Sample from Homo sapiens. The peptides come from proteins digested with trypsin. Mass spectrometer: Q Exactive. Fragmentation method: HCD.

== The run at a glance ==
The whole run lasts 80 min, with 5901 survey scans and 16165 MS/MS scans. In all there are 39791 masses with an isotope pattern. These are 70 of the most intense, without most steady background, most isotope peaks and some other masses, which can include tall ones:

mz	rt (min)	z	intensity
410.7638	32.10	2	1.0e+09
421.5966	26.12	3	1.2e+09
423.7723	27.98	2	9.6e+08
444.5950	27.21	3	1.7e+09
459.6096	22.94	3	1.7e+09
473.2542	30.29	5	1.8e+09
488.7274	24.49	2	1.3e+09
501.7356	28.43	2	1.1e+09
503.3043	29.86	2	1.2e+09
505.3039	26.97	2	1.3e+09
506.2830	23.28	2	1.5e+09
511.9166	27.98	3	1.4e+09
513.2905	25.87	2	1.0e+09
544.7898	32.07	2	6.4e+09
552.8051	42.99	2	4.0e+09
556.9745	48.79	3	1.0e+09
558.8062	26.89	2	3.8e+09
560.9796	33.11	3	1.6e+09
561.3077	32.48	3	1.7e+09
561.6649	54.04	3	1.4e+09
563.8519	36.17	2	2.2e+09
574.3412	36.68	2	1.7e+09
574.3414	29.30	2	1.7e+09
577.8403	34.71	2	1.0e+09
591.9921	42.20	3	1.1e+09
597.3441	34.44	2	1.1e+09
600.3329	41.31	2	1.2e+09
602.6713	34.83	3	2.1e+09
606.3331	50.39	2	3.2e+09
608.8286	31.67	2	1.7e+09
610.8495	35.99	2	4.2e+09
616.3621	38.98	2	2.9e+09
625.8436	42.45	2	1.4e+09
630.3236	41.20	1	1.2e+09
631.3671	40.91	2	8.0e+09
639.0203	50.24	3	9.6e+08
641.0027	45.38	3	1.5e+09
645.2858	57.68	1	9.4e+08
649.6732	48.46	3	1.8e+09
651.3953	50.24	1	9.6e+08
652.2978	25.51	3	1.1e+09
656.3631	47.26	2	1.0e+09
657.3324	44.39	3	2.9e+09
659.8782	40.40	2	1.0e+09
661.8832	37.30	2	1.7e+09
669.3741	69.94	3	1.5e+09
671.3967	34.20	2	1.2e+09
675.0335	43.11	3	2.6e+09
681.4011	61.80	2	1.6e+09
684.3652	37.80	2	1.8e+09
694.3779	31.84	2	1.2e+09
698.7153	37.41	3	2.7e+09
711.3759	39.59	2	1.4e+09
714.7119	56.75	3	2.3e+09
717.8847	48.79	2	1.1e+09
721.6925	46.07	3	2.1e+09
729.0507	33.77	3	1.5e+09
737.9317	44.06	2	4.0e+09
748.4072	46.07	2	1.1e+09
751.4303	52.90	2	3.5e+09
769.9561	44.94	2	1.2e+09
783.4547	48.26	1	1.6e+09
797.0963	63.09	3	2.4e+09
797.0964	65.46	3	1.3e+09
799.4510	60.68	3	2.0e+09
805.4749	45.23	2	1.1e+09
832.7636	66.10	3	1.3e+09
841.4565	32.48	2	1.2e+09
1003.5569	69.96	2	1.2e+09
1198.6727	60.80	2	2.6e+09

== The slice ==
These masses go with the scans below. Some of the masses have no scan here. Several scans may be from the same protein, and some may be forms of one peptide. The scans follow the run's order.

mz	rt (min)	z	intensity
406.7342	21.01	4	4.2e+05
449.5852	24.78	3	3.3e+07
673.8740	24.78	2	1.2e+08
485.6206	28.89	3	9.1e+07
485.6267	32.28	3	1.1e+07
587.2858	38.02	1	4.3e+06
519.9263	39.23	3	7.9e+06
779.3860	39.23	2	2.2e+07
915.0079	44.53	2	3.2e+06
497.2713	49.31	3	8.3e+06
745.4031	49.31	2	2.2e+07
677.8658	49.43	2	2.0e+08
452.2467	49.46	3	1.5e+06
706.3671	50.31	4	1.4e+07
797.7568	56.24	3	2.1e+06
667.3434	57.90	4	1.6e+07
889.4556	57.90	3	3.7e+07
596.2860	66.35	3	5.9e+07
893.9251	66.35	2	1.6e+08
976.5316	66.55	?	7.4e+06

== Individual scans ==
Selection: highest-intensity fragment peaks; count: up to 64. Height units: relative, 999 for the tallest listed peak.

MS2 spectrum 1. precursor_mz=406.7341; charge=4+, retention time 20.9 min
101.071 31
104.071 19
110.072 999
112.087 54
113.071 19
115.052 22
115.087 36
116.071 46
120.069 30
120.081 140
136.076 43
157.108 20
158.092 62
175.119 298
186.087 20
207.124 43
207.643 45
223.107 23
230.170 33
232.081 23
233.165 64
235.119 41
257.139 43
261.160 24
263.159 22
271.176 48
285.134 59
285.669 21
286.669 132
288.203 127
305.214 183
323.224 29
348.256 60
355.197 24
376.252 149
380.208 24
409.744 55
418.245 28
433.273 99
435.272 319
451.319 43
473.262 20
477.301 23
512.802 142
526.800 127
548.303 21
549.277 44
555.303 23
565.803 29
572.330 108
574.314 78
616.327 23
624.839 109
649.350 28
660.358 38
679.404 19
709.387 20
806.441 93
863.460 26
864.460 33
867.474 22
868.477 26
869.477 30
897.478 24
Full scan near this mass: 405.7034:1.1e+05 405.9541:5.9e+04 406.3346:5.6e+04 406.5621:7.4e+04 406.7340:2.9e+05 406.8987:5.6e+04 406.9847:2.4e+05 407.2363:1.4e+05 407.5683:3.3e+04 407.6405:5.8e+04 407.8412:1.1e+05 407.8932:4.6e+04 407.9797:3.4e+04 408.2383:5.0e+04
Putative peptide: (tmtpro)-ATGQRPHHFLR - high, 99%
Peak annotations:
- y1 +R, 175.119
- y2 +L, 288.203
- y3 +F, 435.272
- y4 +H, 572.330
- y4²⁺, 286.669
- y5 +H, 709.387
- y5²⁺, 355.197
- y6 +P, 806.441
- y9²⁺ +GQR, 574.314
- y10²⁺ +T, 624.839
- b1 +(tmtpro)-A, 376.252
- b2 +T, 477.301
- b5²⁺ +GQR, 409.744
- b7²⁺ +PH, 526.800
- y1-H2O, 157.108
- y1-NH3, 158.092
- y2-NH3, 271.176
- y3-NH3, 418.245
- y4-NH3, 555.303
- y7-NH3²⁺, 473.262
- y9-NH3²⁺, 565.803
- y10-NH3²⁺, 616.327
- a1, 348.256
- int(GQ), 186.087
- int(PH-CO), 207.124
- int(FL-CO), 233.165
- int(PH), 235.119
- int(HF-CO), 257.139
- int(FL), 261.160
- int(HF), 285.134
- Imm-Q, 101.071
- Imm-H, 110.072
- Imm-R-NH3, 112.087
- Imm-F, 120.081
- tag ion, 305.214

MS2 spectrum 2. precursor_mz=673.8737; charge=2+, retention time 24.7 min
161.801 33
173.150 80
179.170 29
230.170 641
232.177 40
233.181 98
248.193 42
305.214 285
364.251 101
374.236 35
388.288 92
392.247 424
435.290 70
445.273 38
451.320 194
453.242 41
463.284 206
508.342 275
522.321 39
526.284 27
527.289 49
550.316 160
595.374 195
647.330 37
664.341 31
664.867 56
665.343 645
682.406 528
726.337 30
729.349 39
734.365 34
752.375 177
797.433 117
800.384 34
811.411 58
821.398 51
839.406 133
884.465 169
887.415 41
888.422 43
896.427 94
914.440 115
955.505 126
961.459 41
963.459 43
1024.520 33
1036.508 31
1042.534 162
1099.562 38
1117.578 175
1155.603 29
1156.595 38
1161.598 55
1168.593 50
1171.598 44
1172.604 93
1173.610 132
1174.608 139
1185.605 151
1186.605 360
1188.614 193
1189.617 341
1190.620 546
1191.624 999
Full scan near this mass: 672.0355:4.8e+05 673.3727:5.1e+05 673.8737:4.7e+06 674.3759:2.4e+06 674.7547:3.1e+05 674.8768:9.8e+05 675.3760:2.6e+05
Putative peptide: (tmtpro)-SASDSSGK(tmtpro) - high, 99%
Peak annotations:
- y1 +K(tmtpro), 451.320
- y2 +G, 508.342
- y3 +S, 595.374
- y4 +S, 682.406
- y5 +D, 797.433
- y6 +S, 884.465
- y7 +A, 955.505
- b1 +(tmtpro)-S, 392.247
- b2 +A, 463.284
- b3 +S, 550.316
- b4 +D, 665.343
- b5 +S, 752.375
- b6 +S, 839.406
- b7 +G, 896.427
- b2-H2O, 445.273
- b4-H2O, 647.330
- b5-H2O, 734.365
- b6-H2O, 821.398
- a1, 364.251
- a2, 435.290
- a3, 522.321
- a6, 811.411
- precursor-H2O²⁺, 664.867
- tag ion, 305.214

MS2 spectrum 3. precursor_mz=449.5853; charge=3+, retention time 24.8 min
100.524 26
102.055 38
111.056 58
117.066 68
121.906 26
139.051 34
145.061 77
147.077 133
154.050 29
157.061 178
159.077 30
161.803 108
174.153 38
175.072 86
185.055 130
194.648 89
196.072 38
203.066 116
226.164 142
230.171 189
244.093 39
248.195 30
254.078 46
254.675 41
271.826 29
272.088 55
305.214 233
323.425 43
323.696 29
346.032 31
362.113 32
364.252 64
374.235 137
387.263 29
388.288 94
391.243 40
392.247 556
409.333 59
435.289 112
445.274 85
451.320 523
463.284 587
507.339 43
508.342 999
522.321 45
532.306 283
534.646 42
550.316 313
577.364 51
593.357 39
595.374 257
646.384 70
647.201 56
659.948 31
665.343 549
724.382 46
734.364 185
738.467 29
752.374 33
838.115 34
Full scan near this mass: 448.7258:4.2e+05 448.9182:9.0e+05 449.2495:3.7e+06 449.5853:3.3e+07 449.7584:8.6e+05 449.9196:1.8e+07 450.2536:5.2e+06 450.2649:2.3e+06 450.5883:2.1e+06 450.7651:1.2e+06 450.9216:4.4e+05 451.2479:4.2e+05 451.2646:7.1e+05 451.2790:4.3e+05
Same neutral mass as scan 2, at another charge and at about the same time. Recurring here: scan 2's b1, b2, b3, b4, b5, y1, y2 and y3.
Putative peptide: (tmtpro)-SASDSSGK(tmtpro) - high, 99%
Peak annotations:
- y1 +K(tmtpro), 451.320
- y1²⁺, 226.164
- y2 +G, 508.342
- y2²⁺, 254.675
- y3 +S, 595.374
- b1 +(tmtpro)-S, 392.247
- b2 +A, 463.284
- b3 +S, 550.316
- b4 +D, 665.343
- b5 +S, 752.374
- y3-H2O, 577.364
- b2-H2O, 445.274
- b3-H2O, 532.306
- b5-H2O, 734.364
- a1, 364.252
- a2, 435.289
- a3, 522.321
- a5, 724.382
- int(SG-CO), 117.066
- int(SG), 145.061
- int(SS-CO), 147.077
- int(SS-H2O), 157.061
- int(AS), 159.077
- int(SS), 175.072
- int(SD-H2O), 185.055
- int(SD), 203.066
- tag ion, 305.214

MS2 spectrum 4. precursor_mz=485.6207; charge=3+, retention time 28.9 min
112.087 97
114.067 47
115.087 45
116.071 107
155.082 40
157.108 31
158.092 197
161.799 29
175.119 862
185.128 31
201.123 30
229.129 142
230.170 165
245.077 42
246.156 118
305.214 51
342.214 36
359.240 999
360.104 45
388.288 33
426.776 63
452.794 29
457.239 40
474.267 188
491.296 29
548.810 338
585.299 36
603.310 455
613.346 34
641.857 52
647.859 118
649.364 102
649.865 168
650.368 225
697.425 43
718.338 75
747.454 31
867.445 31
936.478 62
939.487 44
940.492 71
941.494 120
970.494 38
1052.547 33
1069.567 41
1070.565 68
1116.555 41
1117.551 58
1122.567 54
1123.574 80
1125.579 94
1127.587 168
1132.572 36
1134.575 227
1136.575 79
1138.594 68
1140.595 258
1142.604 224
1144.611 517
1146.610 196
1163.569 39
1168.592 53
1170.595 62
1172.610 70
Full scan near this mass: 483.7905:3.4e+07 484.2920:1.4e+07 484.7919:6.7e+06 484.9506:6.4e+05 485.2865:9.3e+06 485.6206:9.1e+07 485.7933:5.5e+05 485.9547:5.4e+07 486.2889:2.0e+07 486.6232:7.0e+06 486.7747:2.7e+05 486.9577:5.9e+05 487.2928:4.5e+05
Putative peptide: (tmtpro)-K(tmtpro)DEDIAR - high, 99%
Peak annotations:
- y1 +R, 175.119
- y2 +A, 246.156
- y3 +I, 359.240
- y4 +D, 474.267
- y5 +E, 603.310
- y6 +D, 718.338
- b2²⁺ +(tmtpro)-K(tmtpro)D, 426.776
- b3²⁺ +E, 491.296
- b4²⁺ +D, 548.810
- y1-H2O, 157.108
- y1-NH3, 158.092
- y2-NH3, 229.129
- y3-NH3, 342.214
- y4-NH3, 457.239
- y5-H2O, 585.299
- int(IA), 185.128
- int(DE), 245.077
- int(DED), 360.104
- Imm-R-NH3, 112.087
- tag ion, 305.214

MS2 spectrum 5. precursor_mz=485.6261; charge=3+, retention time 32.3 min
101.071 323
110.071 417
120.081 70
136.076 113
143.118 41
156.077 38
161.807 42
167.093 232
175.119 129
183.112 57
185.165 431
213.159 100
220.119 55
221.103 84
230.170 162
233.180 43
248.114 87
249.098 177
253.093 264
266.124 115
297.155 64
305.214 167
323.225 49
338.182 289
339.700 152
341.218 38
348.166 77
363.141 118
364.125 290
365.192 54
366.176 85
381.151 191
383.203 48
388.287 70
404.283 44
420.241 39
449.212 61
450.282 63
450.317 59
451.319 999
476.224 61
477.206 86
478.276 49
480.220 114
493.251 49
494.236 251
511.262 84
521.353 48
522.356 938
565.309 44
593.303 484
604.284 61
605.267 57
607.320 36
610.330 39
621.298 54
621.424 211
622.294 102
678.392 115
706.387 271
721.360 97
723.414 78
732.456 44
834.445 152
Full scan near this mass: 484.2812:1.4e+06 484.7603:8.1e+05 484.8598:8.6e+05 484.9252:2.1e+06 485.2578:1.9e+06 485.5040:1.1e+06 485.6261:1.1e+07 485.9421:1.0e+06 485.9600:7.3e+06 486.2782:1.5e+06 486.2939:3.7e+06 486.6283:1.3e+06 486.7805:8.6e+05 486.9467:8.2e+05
Putative peptide: LVQHDLQVAK(tmtpro) - high, 99%
Peak annotations:
- y1 +K(tmtpro), 451.319
- y2 +A, 522.356
- y3 +V, 621.424
- b2 +LV, 213.159
- b3 +Q, 341.218
- b4 +H, 478.276
- b5 +D, 593.303
- b5²⁺, 297.155
- b6 +L, 706.387
- b7 +Q, 834.445
- y4-NH3, 732.456
- a2, 185.165
- a4, 450.282
- a5, 565.309
- a6, 678.392
- int(HD), 253.093
- int(QH), 266.124
- int(VQH), 365.192
- int(HDL), 366.176
- int(QHD), 381.151
- int(VQHD), 480.220
- int(QHDL), 494.236
- Imm-Q, 101.071
- Imm-H, 110.071
- tag ion, 305.214

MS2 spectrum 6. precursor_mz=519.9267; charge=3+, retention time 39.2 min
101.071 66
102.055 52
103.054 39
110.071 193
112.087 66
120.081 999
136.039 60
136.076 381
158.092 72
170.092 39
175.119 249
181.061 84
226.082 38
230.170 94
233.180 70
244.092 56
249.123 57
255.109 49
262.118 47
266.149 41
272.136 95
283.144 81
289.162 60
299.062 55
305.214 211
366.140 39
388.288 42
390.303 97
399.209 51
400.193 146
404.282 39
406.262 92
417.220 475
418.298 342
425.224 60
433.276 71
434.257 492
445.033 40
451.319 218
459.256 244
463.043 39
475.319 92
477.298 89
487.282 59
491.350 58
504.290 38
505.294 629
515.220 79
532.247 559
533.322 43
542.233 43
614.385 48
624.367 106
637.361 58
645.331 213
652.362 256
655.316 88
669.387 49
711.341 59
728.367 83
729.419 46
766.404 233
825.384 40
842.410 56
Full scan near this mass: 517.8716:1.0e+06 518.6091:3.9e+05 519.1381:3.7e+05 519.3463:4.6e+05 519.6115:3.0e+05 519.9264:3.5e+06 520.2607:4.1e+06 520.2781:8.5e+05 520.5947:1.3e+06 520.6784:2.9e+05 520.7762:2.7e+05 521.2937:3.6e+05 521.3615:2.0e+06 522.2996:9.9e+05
Putative peptide: (tmtpro)-EAFNM(ox)IDQNR - high, 99%
Peak annotations:
- y1 +R, 175.119
- y2 +N, 289.162
- y3 +Q, 417.220
- y4 +D, 532.247
- y5 +I, 645.331
- b1 +(tmtpro)-E, 434.257
- b2 +A, 505.294
- b3 +F, 652.362
- b4 +N, 766.404
- y1-NH3, 158.092
- y2-NH3, 272.136
- y3-H2O, 399.209
- y3-NH3, 400.193
- y4-NH3, 515.220
- y6-CH4SO, 728.367
- y7-CH4SO, 842.410
- b2-H2O, 487.282
- a1, 406.262
- a2, 477.298
- a3, 624.367
- int(DQ), 244.092
- int(FN), 262.118
- Imm-Q, 101.071
- Imm-E, 102.055
- Imm-R-NH3, 112.087
- Imm-F, 120.081
- tag ion, 305.214

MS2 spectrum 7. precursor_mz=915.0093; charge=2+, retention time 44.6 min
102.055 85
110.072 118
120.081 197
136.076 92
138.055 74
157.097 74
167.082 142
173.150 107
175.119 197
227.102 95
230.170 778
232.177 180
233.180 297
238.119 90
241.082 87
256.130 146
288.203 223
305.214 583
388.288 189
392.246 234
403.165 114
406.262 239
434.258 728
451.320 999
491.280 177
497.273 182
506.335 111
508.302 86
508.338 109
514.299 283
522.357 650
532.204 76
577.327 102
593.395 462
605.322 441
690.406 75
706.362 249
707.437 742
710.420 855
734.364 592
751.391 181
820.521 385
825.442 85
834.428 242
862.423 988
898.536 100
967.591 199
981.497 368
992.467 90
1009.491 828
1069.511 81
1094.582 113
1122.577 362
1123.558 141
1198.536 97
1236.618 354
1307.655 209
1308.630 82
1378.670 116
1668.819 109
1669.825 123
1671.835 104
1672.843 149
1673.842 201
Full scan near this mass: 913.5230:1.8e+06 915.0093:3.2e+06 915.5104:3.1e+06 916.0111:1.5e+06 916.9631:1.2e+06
Putative peptide: (tmtpro)-EGNEQFINAAK(tmtpro) - high, 99%
Peak annotations:
- y1 +K(tmtpro), 451.320
- y2 +A, 522.357
- y3 +A, 593.395
- y4 +N, 707.437
- y5 +I, 820.521
- y6 +F, 967.591
- b1 +(tmtpro)-E, 434.258
- b2 +G, 491.280
- b3 +N, 605.322
- b4 +E, 734.364
- b5 +Q, 862.423
- b6 +F, 1009.491
- b7 +I, 1122.577
- b8 +N, 1236.618
- b9 +A, 1307.655
- y4-NH3, 690.406
- b6-NH3, 992.467
- a1, 406.262
- a3, 577.327
- a5, 834.428
- a6, 981.497
- a7, 1094.582
- Imm-E, 102.055
- Imm-F, 120.081
- tag ion, 305.214

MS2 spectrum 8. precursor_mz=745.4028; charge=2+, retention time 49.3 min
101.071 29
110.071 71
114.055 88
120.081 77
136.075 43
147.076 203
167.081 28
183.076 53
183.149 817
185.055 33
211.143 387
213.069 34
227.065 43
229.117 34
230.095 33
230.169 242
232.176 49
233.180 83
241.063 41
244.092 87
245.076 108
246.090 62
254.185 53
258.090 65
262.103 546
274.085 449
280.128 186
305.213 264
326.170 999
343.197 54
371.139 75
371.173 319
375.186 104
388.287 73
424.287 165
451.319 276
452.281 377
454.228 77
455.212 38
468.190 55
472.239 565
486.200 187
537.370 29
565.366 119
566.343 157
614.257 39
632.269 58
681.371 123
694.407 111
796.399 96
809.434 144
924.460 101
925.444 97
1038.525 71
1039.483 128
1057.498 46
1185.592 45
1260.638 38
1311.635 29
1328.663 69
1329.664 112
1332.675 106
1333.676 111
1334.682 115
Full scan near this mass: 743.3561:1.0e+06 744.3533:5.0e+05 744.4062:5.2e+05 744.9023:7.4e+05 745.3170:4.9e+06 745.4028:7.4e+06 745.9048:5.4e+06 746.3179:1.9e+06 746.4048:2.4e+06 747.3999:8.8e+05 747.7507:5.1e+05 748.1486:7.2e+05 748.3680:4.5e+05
Putative peptide: (tmtpro)-FLEDDDK(tmtpro) - high, 99%
Peak annotations:
- y1 +K(tmtpro), 451.319
- y2 +D, 566.343
- y3 +D, 681.371
- y4 +D, 796.399
- y5 +E, 925.444
- y6 +L, 1038.525
- b1 +(tmtpro)-F, 452.281
- b2 +L, 565.366
- b3 +E, 694.407
- b4 +D, 809.434
- b5 +D, 924.460
- b6 +D, 1039.483
- a1, 424.287
- a2, 537.370
- Imm-F, 120.081
- tag ion, 305.213

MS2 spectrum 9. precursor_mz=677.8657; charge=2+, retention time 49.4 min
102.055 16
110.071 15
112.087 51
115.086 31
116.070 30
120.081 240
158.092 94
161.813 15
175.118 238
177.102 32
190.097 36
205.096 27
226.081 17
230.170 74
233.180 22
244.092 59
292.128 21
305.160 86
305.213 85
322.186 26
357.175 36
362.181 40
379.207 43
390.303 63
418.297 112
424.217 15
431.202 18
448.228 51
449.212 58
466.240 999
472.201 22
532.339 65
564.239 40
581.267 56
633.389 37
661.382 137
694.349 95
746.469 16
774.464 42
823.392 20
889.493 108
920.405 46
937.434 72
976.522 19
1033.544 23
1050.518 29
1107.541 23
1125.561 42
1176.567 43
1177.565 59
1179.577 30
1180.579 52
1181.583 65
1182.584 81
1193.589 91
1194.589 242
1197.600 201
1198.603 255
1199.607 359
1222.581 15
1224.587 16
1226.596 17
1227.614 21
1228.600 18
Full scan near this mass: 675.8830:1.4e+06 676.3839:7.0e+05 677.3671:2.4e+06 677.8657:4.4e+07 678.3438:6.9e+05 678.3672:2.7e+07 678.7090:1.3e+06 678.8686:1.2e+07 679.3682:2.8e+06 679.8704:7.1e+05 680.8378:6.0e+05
Putative peptide: (tmtpro)-INELDSGFR - high, 99%
Peak annotations:
- y1 +R, 175.118
- y2 +F, 322.186
- y3 +G, 379.207
- y4 +S, 466.240
- y5 +D, 581.267
- y6 +L, 694.349
- y7 +E, 823.392
- y8 +N, 937.434
- b1 +(tmtpro)-I, 418.297
- b2 +N, 532.339
- b3 +E, 661.382
- b4 +L, 774.464
- b5 +D, 889.493
- b6 +S, 976.522
- b7 +G, 1033.544
- y1-NH3, 158.092
- y2-NH3, 305.160
- y3-NH3, 362.181
- y4-H2O, 448.228
- y4-NH3, 449.212
- y5-NH3, 564.239
- y8-NH3, 920.405
- a1, 390.303
- a3, 633.389
- a4, 746.469
- int(GF-CO), 177.102
- int(GF), 205.096
- int(NE-H2O), 226.081
- int(NE), 244.092
- int(SGF), 292.128
- int(NEL), 357.175
- int(NELD), 472.201
- Imm-E, 102.055
- Imm-R-NH3, 112.087
- Imm-F, 120.081
- tag ion, 305.213

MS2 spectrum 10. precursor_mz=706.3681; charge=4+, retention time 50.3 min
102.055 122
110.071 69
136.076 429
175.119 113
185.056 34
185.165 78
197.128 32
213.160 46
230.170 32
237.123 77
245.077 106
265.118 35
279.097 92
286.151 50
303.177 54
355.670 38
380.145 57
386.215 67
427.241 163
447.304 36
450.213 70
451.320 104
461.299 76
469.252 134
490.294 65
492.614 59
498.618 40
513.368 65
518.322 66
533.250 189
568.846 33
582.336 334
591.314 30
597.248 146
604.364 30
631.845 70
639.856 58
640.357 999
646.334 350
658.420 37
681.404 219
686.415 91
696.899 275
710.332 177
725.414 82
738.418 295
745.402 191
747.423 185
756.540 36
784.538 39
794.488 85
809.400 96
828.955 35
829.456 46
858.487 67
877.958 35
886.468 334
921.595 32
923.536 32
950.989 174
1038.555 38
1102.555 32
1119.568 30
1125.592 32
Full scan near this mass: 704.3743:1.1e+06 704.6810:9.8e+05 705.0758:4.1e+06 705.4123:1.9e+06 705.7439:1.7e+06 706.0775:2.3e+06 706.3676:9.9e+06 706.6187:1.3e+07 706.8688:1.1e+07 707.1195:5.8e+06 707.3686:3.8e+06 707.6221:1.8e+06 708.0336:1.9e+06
Putative peptide: (tmtpro)-RIPIHNEDITYDELVLM(ox)M(ox)QR - high, 99%
Peak annotations:
- y1 +R, 175.119
- y2 +Q, 303.177
- y3 +M(ox), 450.213
- y4 +M(ox), 597.248
- y5 +L, 710.332
- y5²⁺, 355.670
- y6 +V, 809.400
- b4, 784.538
- b5 +H, 921.595
- b5²⁺, 461.299
- b6²⁺ +N, 518.322
- b8²⁺ +ED, 640.357
- b8³⁺, 427.241
- b9²⁺ +I, 696.899
- b10²⁺ +T, 747.423
- b10³⁺, 498.618
- b11²⁺ +Y, 828.955
- b12²⁺ +D, 886.468
- b12³⁺, 591.314
- b13²⁺ +E, 950.989
- y2-NH3, 286.151
- y3-CH4SO, 386.215
- y4-CH4SO, 533.250
- y5-CH4SO, 646.334
- y6-CH4SO, 745.402
- y7-CH4SO, 858.487
- y9-CH4SO, 1102.555
- b8-NH3²⁺, 631.845
- b10-H2O²⁺, 738.418
- b12-NH3²⁺, 877.958
- a4, 756.540
- int(LV-CO), 185.165
- int(LV), 213.160
- int(TY-CO), 237.123
- int(ED), 245.077
- int(TY), 265.118
- int(YD), 279.097
- int(TYD), 380.145
- Imm-E, 102.055
- Imm-H, 110.071
- Imm-Y, 136.076
- b11²⁺+i, 829.456

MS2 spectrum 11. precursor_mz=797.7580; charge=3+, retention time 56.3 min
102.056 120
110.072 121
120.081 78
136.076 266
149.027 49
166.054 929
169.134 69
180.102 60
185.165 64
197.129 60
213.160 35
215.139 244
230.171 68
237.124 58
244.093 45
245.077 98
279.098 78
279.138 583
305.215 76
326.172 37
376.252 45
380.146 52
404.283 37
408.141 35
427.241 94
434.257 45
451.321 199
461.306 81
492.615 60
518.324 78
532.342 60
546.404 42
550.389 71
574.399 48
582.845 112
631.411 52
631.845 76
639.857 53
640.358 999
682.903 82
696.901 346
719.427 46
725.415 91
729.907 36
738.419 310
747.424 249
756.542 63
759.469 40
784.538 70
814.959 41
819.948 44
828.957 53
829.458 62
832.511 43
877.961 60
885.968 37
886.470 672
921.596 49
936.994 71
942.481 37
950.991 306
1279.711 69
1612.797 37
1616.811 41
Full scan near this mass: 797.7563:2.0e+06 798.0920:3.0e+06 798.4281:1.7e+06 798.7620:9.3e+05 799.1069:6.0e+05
Compared with scan 10, this peptide measures about 431.19 Da lighter. The peaks in common include scan 10's b5²⁺, b6²⁺, b8²⁺, b9²⁺, b10²⁺, b11²⁺, b12²⁺ and b13²⁺. Moved by the same mass: that scan's y4 to 166.054 (y1 here), y5 to 279.138 (y2 here).
Putative peptide: (tmtpro)-RIPIHNEDITYDELVLM(ox) - high, 99%
Peak annotations:
- y1 +M(ox), 166.054
- y2 +L, 279.138
- b2 +(tmtpro)-RI, 574.399
- b4 +PI, 784.538
- b5 +H, 921.596
- b5²⁺, 461.306
- b6²⁺ +N, 518.324
- b7²⁺ +E, 582.845
- b8 +D, 1279.711
- b8²⁺, 640.358
- b9²⁺ +I, 696.901
- b10²⁺ +T, 747.424
- b11²⁺ +Y, 828.957
- b12²⁺ +D, 886.470
- b13²⁺ +E, 950.991
- y2-CH4SO, 215.139
- b8-NH3²⁺, 631.845
- b10-H2O²⁺, 738.419
- b11-H2O²⁺, 819.948
- b12-NH3²⁺, 877.961
- b13-NH3²⁺, 942.481
- a2, 546.404
- a4, 756.542
- int(LV-CO), 185.165
- int(LV), 213.160
- int(NE), 244.093
- int(ED), 245.077
- int(YD), 279.098
- int(TYD), 380.146
- int(YDE), 408.141
- Imm-E, 102.056
- Imm-H, 110.072
- Imm-Y, 136.076
- tag ion, 305.215
- b11²⁺+i, 829.458

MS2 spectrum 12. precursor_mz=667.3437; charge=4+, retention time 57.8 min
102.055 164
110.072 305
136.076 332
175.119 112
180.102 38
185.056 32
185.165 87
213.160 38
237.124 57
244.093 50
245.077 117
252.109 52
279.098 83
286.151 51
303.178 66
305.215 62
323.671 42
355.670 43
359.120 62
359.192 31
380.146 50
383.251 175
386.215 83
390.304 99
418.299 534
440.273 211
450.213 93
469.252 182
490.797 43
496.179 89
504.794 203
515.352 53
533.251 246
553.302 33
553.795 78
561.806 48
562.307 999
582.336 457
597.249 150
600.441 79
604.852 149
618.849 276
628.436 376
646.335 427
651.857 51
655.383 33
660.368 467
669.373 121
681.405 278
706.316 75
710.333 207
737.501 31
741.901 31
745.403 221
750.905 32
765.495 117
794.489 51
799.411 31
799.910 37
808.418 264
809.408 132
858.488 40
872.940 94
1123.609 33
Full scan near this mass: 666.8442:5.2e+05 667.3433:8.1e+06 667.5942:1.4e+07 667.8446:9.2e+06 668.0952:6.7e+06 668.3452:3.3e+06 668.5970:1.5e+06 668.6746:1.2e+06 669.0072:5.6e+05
Relative to scan 10, the neutral mass is about 156.10 Da lighter. Recurring here: scan 10's y1, y2, y3, y4, y5, y5²⁺ and y6. Moved by the same mass, divided by the ion's charge: scan 10's b4 to 628.436 (b3 here), b5 to 765.495 (b4 here), b5²⁺ to 383.251 (b4²⁺ here), b6²⁺ to 440.273 (b5²⁺ here), b8²⁺ to 562.307 (b7²⁺ here).
Putative peptide: (tmtpro)-IPIHNEDITYDELVLM(ox)M(ox)QR - high, 99%
Peak annotations:
- y1 +R, 175.119
- y2 +Q, 303.178
- y3 +M(ox), 450.213
- y4 +M(ox), 597.249
- y5 +L, 710.333
- y5²⁺, 355.670
- y6 +V, 809.408
- b1 +(tmtpro)-I, 418.299
- b2 +P, 515.352
- b3 +I, 628.436
- b4 +H, 765.495
- b4²⁺, 383.251
- b5²⁺ +N, 440.273
- b6²⁺ +E, 504.794
- b7 +D, 1123.609
- b7²⁺, 562.307
- b8²⁺ +I, 618.849
- b9²⁺ +T, 669.373
- b10²⁺ +Y, 750.905
- b11²⁺ +D, 808.418
- b12²⁺ +E, 872.940
- y2-NH3, 286.151
- y3-CH4SO, 386.215
- y4-CH4SO, 533.251
- y5-CH4SO, 646.335
- y5-CH4SO²⁺, 323.671
- y6-CH4SO, 745.403
- y7-CH4SO, 858.488
- b7-H2O²⁺, 553.302
- b7-NH3²⁺, 553.795
- b9-H2O²⁺, 660.368
- b10-H2O²⁺, 741.901
- b11-H2O²⁺, 799.411
- b11-NH3²⁺, 799.910
- a1, 390.304
- a3, 600.441
- a4, 737.501
- int(LV-CO), 185.165
- int(LV), 213.160
- int(NE), 244.093
- int(ED), 245.077
- int(HN), 252.109
- int(YD), 279.098
- int(NED), 359.120
- int(TYD), 380.146
- int(HNED), 496.179
- int(PIHNED), 706.316
- Imm-E, 102.055
- Imm-H, 110.072
- Imm-Y, 136.076
- tag ion, 305.215

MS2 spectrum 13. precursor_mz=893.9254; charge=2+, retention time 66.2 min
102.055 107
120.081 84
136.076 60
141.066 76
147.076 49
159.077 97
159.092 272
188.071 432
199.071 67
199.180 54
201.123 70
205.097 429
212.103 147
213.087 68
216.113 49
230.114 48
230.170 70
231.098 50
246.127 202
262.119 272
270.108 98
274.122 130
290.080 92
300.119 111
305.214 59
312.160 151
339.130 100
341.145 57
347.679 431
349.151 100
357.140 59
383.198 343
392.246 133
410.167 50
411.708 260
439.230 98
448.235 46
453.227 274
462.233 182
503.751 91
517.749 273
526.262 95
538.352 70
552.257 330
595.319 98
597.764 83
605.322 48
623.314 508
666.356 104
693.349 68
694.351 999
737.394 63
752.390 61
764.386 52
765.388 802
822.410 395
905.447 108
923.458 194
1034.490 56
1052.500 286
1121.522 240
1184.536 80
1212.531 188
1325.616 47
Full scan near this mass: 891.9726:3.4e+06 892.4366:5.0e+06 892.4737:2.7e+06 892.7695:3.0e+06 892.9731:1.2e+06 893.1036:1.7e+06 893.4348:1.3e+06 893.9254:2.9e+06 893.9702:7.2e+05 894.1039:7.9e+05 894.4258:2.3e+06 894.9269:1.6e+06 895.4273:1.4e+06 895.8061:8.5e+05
Putative peptide: (tmtpro)-SC(cam)AAAGTEC(cam)LISGW - high, 99%
Peak annotations:
- y1 +W, 205.097
- y2 +G, 262.119
- y3 +S, 349.151
- y4 +I, 462.233
- b1 +(tmtpro)-S, 392.246
- b3 +C(cam)A, 623.314
- b4 +A, 694.351
- b5 +A, 765.388
- b6 +G, 822.410
- b7 +T, 923.458
- b8 +E, 1052.500
- b9 +C(cam), 1212.531
- b10 +L, 1325.616
- b7-H2O, 905.447
- b8-H2O, 1034.490
- a3, 595.319
- a4, 666.356
- a5, 737.394
- a9, 1184.536
- int(GT-H2O), 141.066
- int(GT), 159.077
- int(IS), 201.123
- int(AGT-H2O), 212.103
- int(TE-H2O), 213.087
- int(AGT), 230.114
- int(TE), 231.098
- int(C(cam)L-CO), 246.127
- int(C(cam)L), 274.122
- int(EC(cam)), 290.080
- Imm-E, 102.055
- Imm-W, 159.092
- tag ion, 305.214

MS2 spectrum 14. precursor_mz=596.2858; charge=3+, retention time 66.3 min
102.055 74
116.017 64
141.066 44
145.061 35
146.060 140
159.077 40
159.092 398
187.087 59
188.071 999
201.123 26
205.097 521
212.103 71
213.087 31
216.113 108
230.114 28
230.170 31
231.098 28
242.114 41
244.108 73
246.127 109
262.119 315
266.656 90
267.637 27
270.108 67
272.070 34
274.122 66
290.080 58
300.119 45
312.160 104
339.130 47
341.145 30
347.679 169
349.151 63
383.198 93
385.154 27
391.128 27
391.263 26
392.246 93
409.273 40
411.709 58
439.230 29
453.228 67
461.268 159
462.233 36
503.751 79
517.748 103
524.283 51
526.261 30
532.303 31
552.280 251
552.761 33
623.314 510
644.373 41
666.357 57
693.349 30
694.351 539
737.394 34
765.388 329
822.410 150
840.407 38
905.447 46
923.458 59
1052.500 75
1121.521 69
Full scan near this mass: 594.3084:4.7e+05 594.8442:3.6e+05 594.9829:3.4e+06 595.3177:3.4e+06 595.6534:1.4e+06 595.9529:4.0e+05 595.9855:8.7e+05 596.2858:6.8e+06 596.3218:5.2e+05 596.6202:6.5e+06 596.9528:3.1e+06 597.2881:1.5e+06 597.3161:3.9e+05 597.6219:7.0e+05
The same neutral mass as scan 13, in a different charge state and at about the same time. Shared peaks include scan 13's b5, b6, b7, b8, y1, y2, y3 and y4.
Putative peptide: (tmtpro)-SC(cam)AAAGTEC(cam)LISGW - high, 99%
Peak annotations:
- y1 +W, 205.097
- y2 +G, 262.119
- y3 +S, 349.151
- y4 +I, 462.233
- b1 +(tmtpro)-S, 392.246
- b2 +C(cam), 552.280
- b3 +A, 623.314
- b4 +A, 694.351
- b5 +A, 765.388
- b6 +G, 822.410
- b7 +T, 923.458
- b8 +E, 1052.500
- y1-H2O, 187.087
- y2-H2O, 244.108
- b7-H2O, 905.447
- a2, 524.283
- a4, 666.357
- a5, 737.394
- int(GT-H2O), 141.066
- int(SG), 145.061
- int(GT), 159.077
- int(IS), 201.123
- int(AGT-H2O), 212.103
- int(TE-H2O), 213.087
- int(AGT), 230.114
- int(TE), 231.098
- int(C(cam)L-CO), 246.127
- int(EC(cam)-H2O), 272.070
- int(C(cam)L), 274.122
- int(EC(cam)), 290.080
- int(TEC(cam)), 391.128
- Imm-E, 102.055
- Imm-W, 159.092

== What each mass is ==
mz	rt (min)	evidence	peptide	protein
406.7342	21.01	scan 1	(tmtpro)-ATGQRPHHFLR	WARS1
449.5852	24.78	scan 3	(tmtpro)-SASDSSGK(tmtpro)	TFG
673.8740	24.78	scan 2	(tmtpro)-SASDSSGK(tmtpro)	TFG
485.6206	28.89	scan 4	(tmtpro)-K(tmtpro)DEDIAR	CCDC50
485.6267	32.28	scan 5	LVQHDLQVAK(tmtpro)	CCDC50
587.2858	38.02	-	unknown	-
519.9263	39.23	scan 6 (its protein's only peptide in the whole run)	(tmtpro)-EAFNM(ox)IDQNR	MYL9 (or a close relative) (rests on one peptide)
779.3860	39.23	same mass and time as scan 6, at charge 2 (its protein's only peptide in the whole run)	(tmtpro)-EAFNM(ox)IDQNR	MYL9 (or a close relative) (rests on one peptide)
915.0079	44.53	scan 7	(tmtpro)-EGNEQFINAAK(tmtpro)	Trypsin (P00761) of Sus scrofa (or a close relative), a contaminant
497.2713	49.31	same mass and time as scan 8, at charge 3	(tmtpro)-FLEDDDK(tmtpro)	WARS1 (or a close relative)
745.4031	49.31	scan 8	(tmtpro)-FLEDDDK(tmtpro)	WARS1 (or a close relative)
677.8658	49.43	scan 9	(tmtpro)-INELDSGFR	TSN
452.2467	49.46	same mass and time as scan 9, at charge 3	(tmtpro)-INELDSGFR	TSN
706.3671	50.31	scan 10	(tmtpro)-RIPIHNEDITYDELVLM(ox)M(ox)QR	TFG
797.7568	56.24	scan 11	(tmtpro)-RIPIHNEDITYDELVLM(ox)	TFG
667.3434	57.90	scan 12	(tmtpro)-IPIHNEDITYDELVLM(ox)M(ox)QR	TFG
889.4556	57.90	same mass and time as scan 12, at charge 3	(tmtpro)-IPIHNEDITYDELVLM(ox)M(ox)QR	TFG
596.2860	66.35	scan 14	(tmtpro)-SC(cam)AAAGTEC(cam)LISGW	Trypsin (P00761) of Sus scrofa, a contaminant
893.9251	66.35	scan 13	(tmtpro)-SC(cam)AAAGTEC(cam)LISGW	Trypsin (P00761) of Sus scrofa, a contaminant
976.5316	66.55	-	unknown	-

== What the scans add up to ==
- Scans 1 and 8: 2 peptides of Tryptophan--tRNA ligase, cytoplasmic (WARS1, P23381). These scans cover residues 123-133 and 406-412 of its 471 residues. 1 of the peptides could also come from a close relative.
- Scans 2, 3, 10, 11 and 12: 4 peptides of Protein TFG (TFG, Q92734). These scans cover residues 23-42 and 148-155 of its 400 residues.
- Scans 4 and 5: 2 peptides of Coiled-coil domain-containing protein 50 (CCDC50, Q8IVM0). These scans cover residues 51-60 and 108-114 of its 306 residues.
- Scans 7, 13 and 14: 2 peptides of Trypsin (P00761, Sus scrofa), a common contaminant. These scans cover residues 67-77 and 116-129 of its 231 residues. 1 of the peptides could also come from a close relative.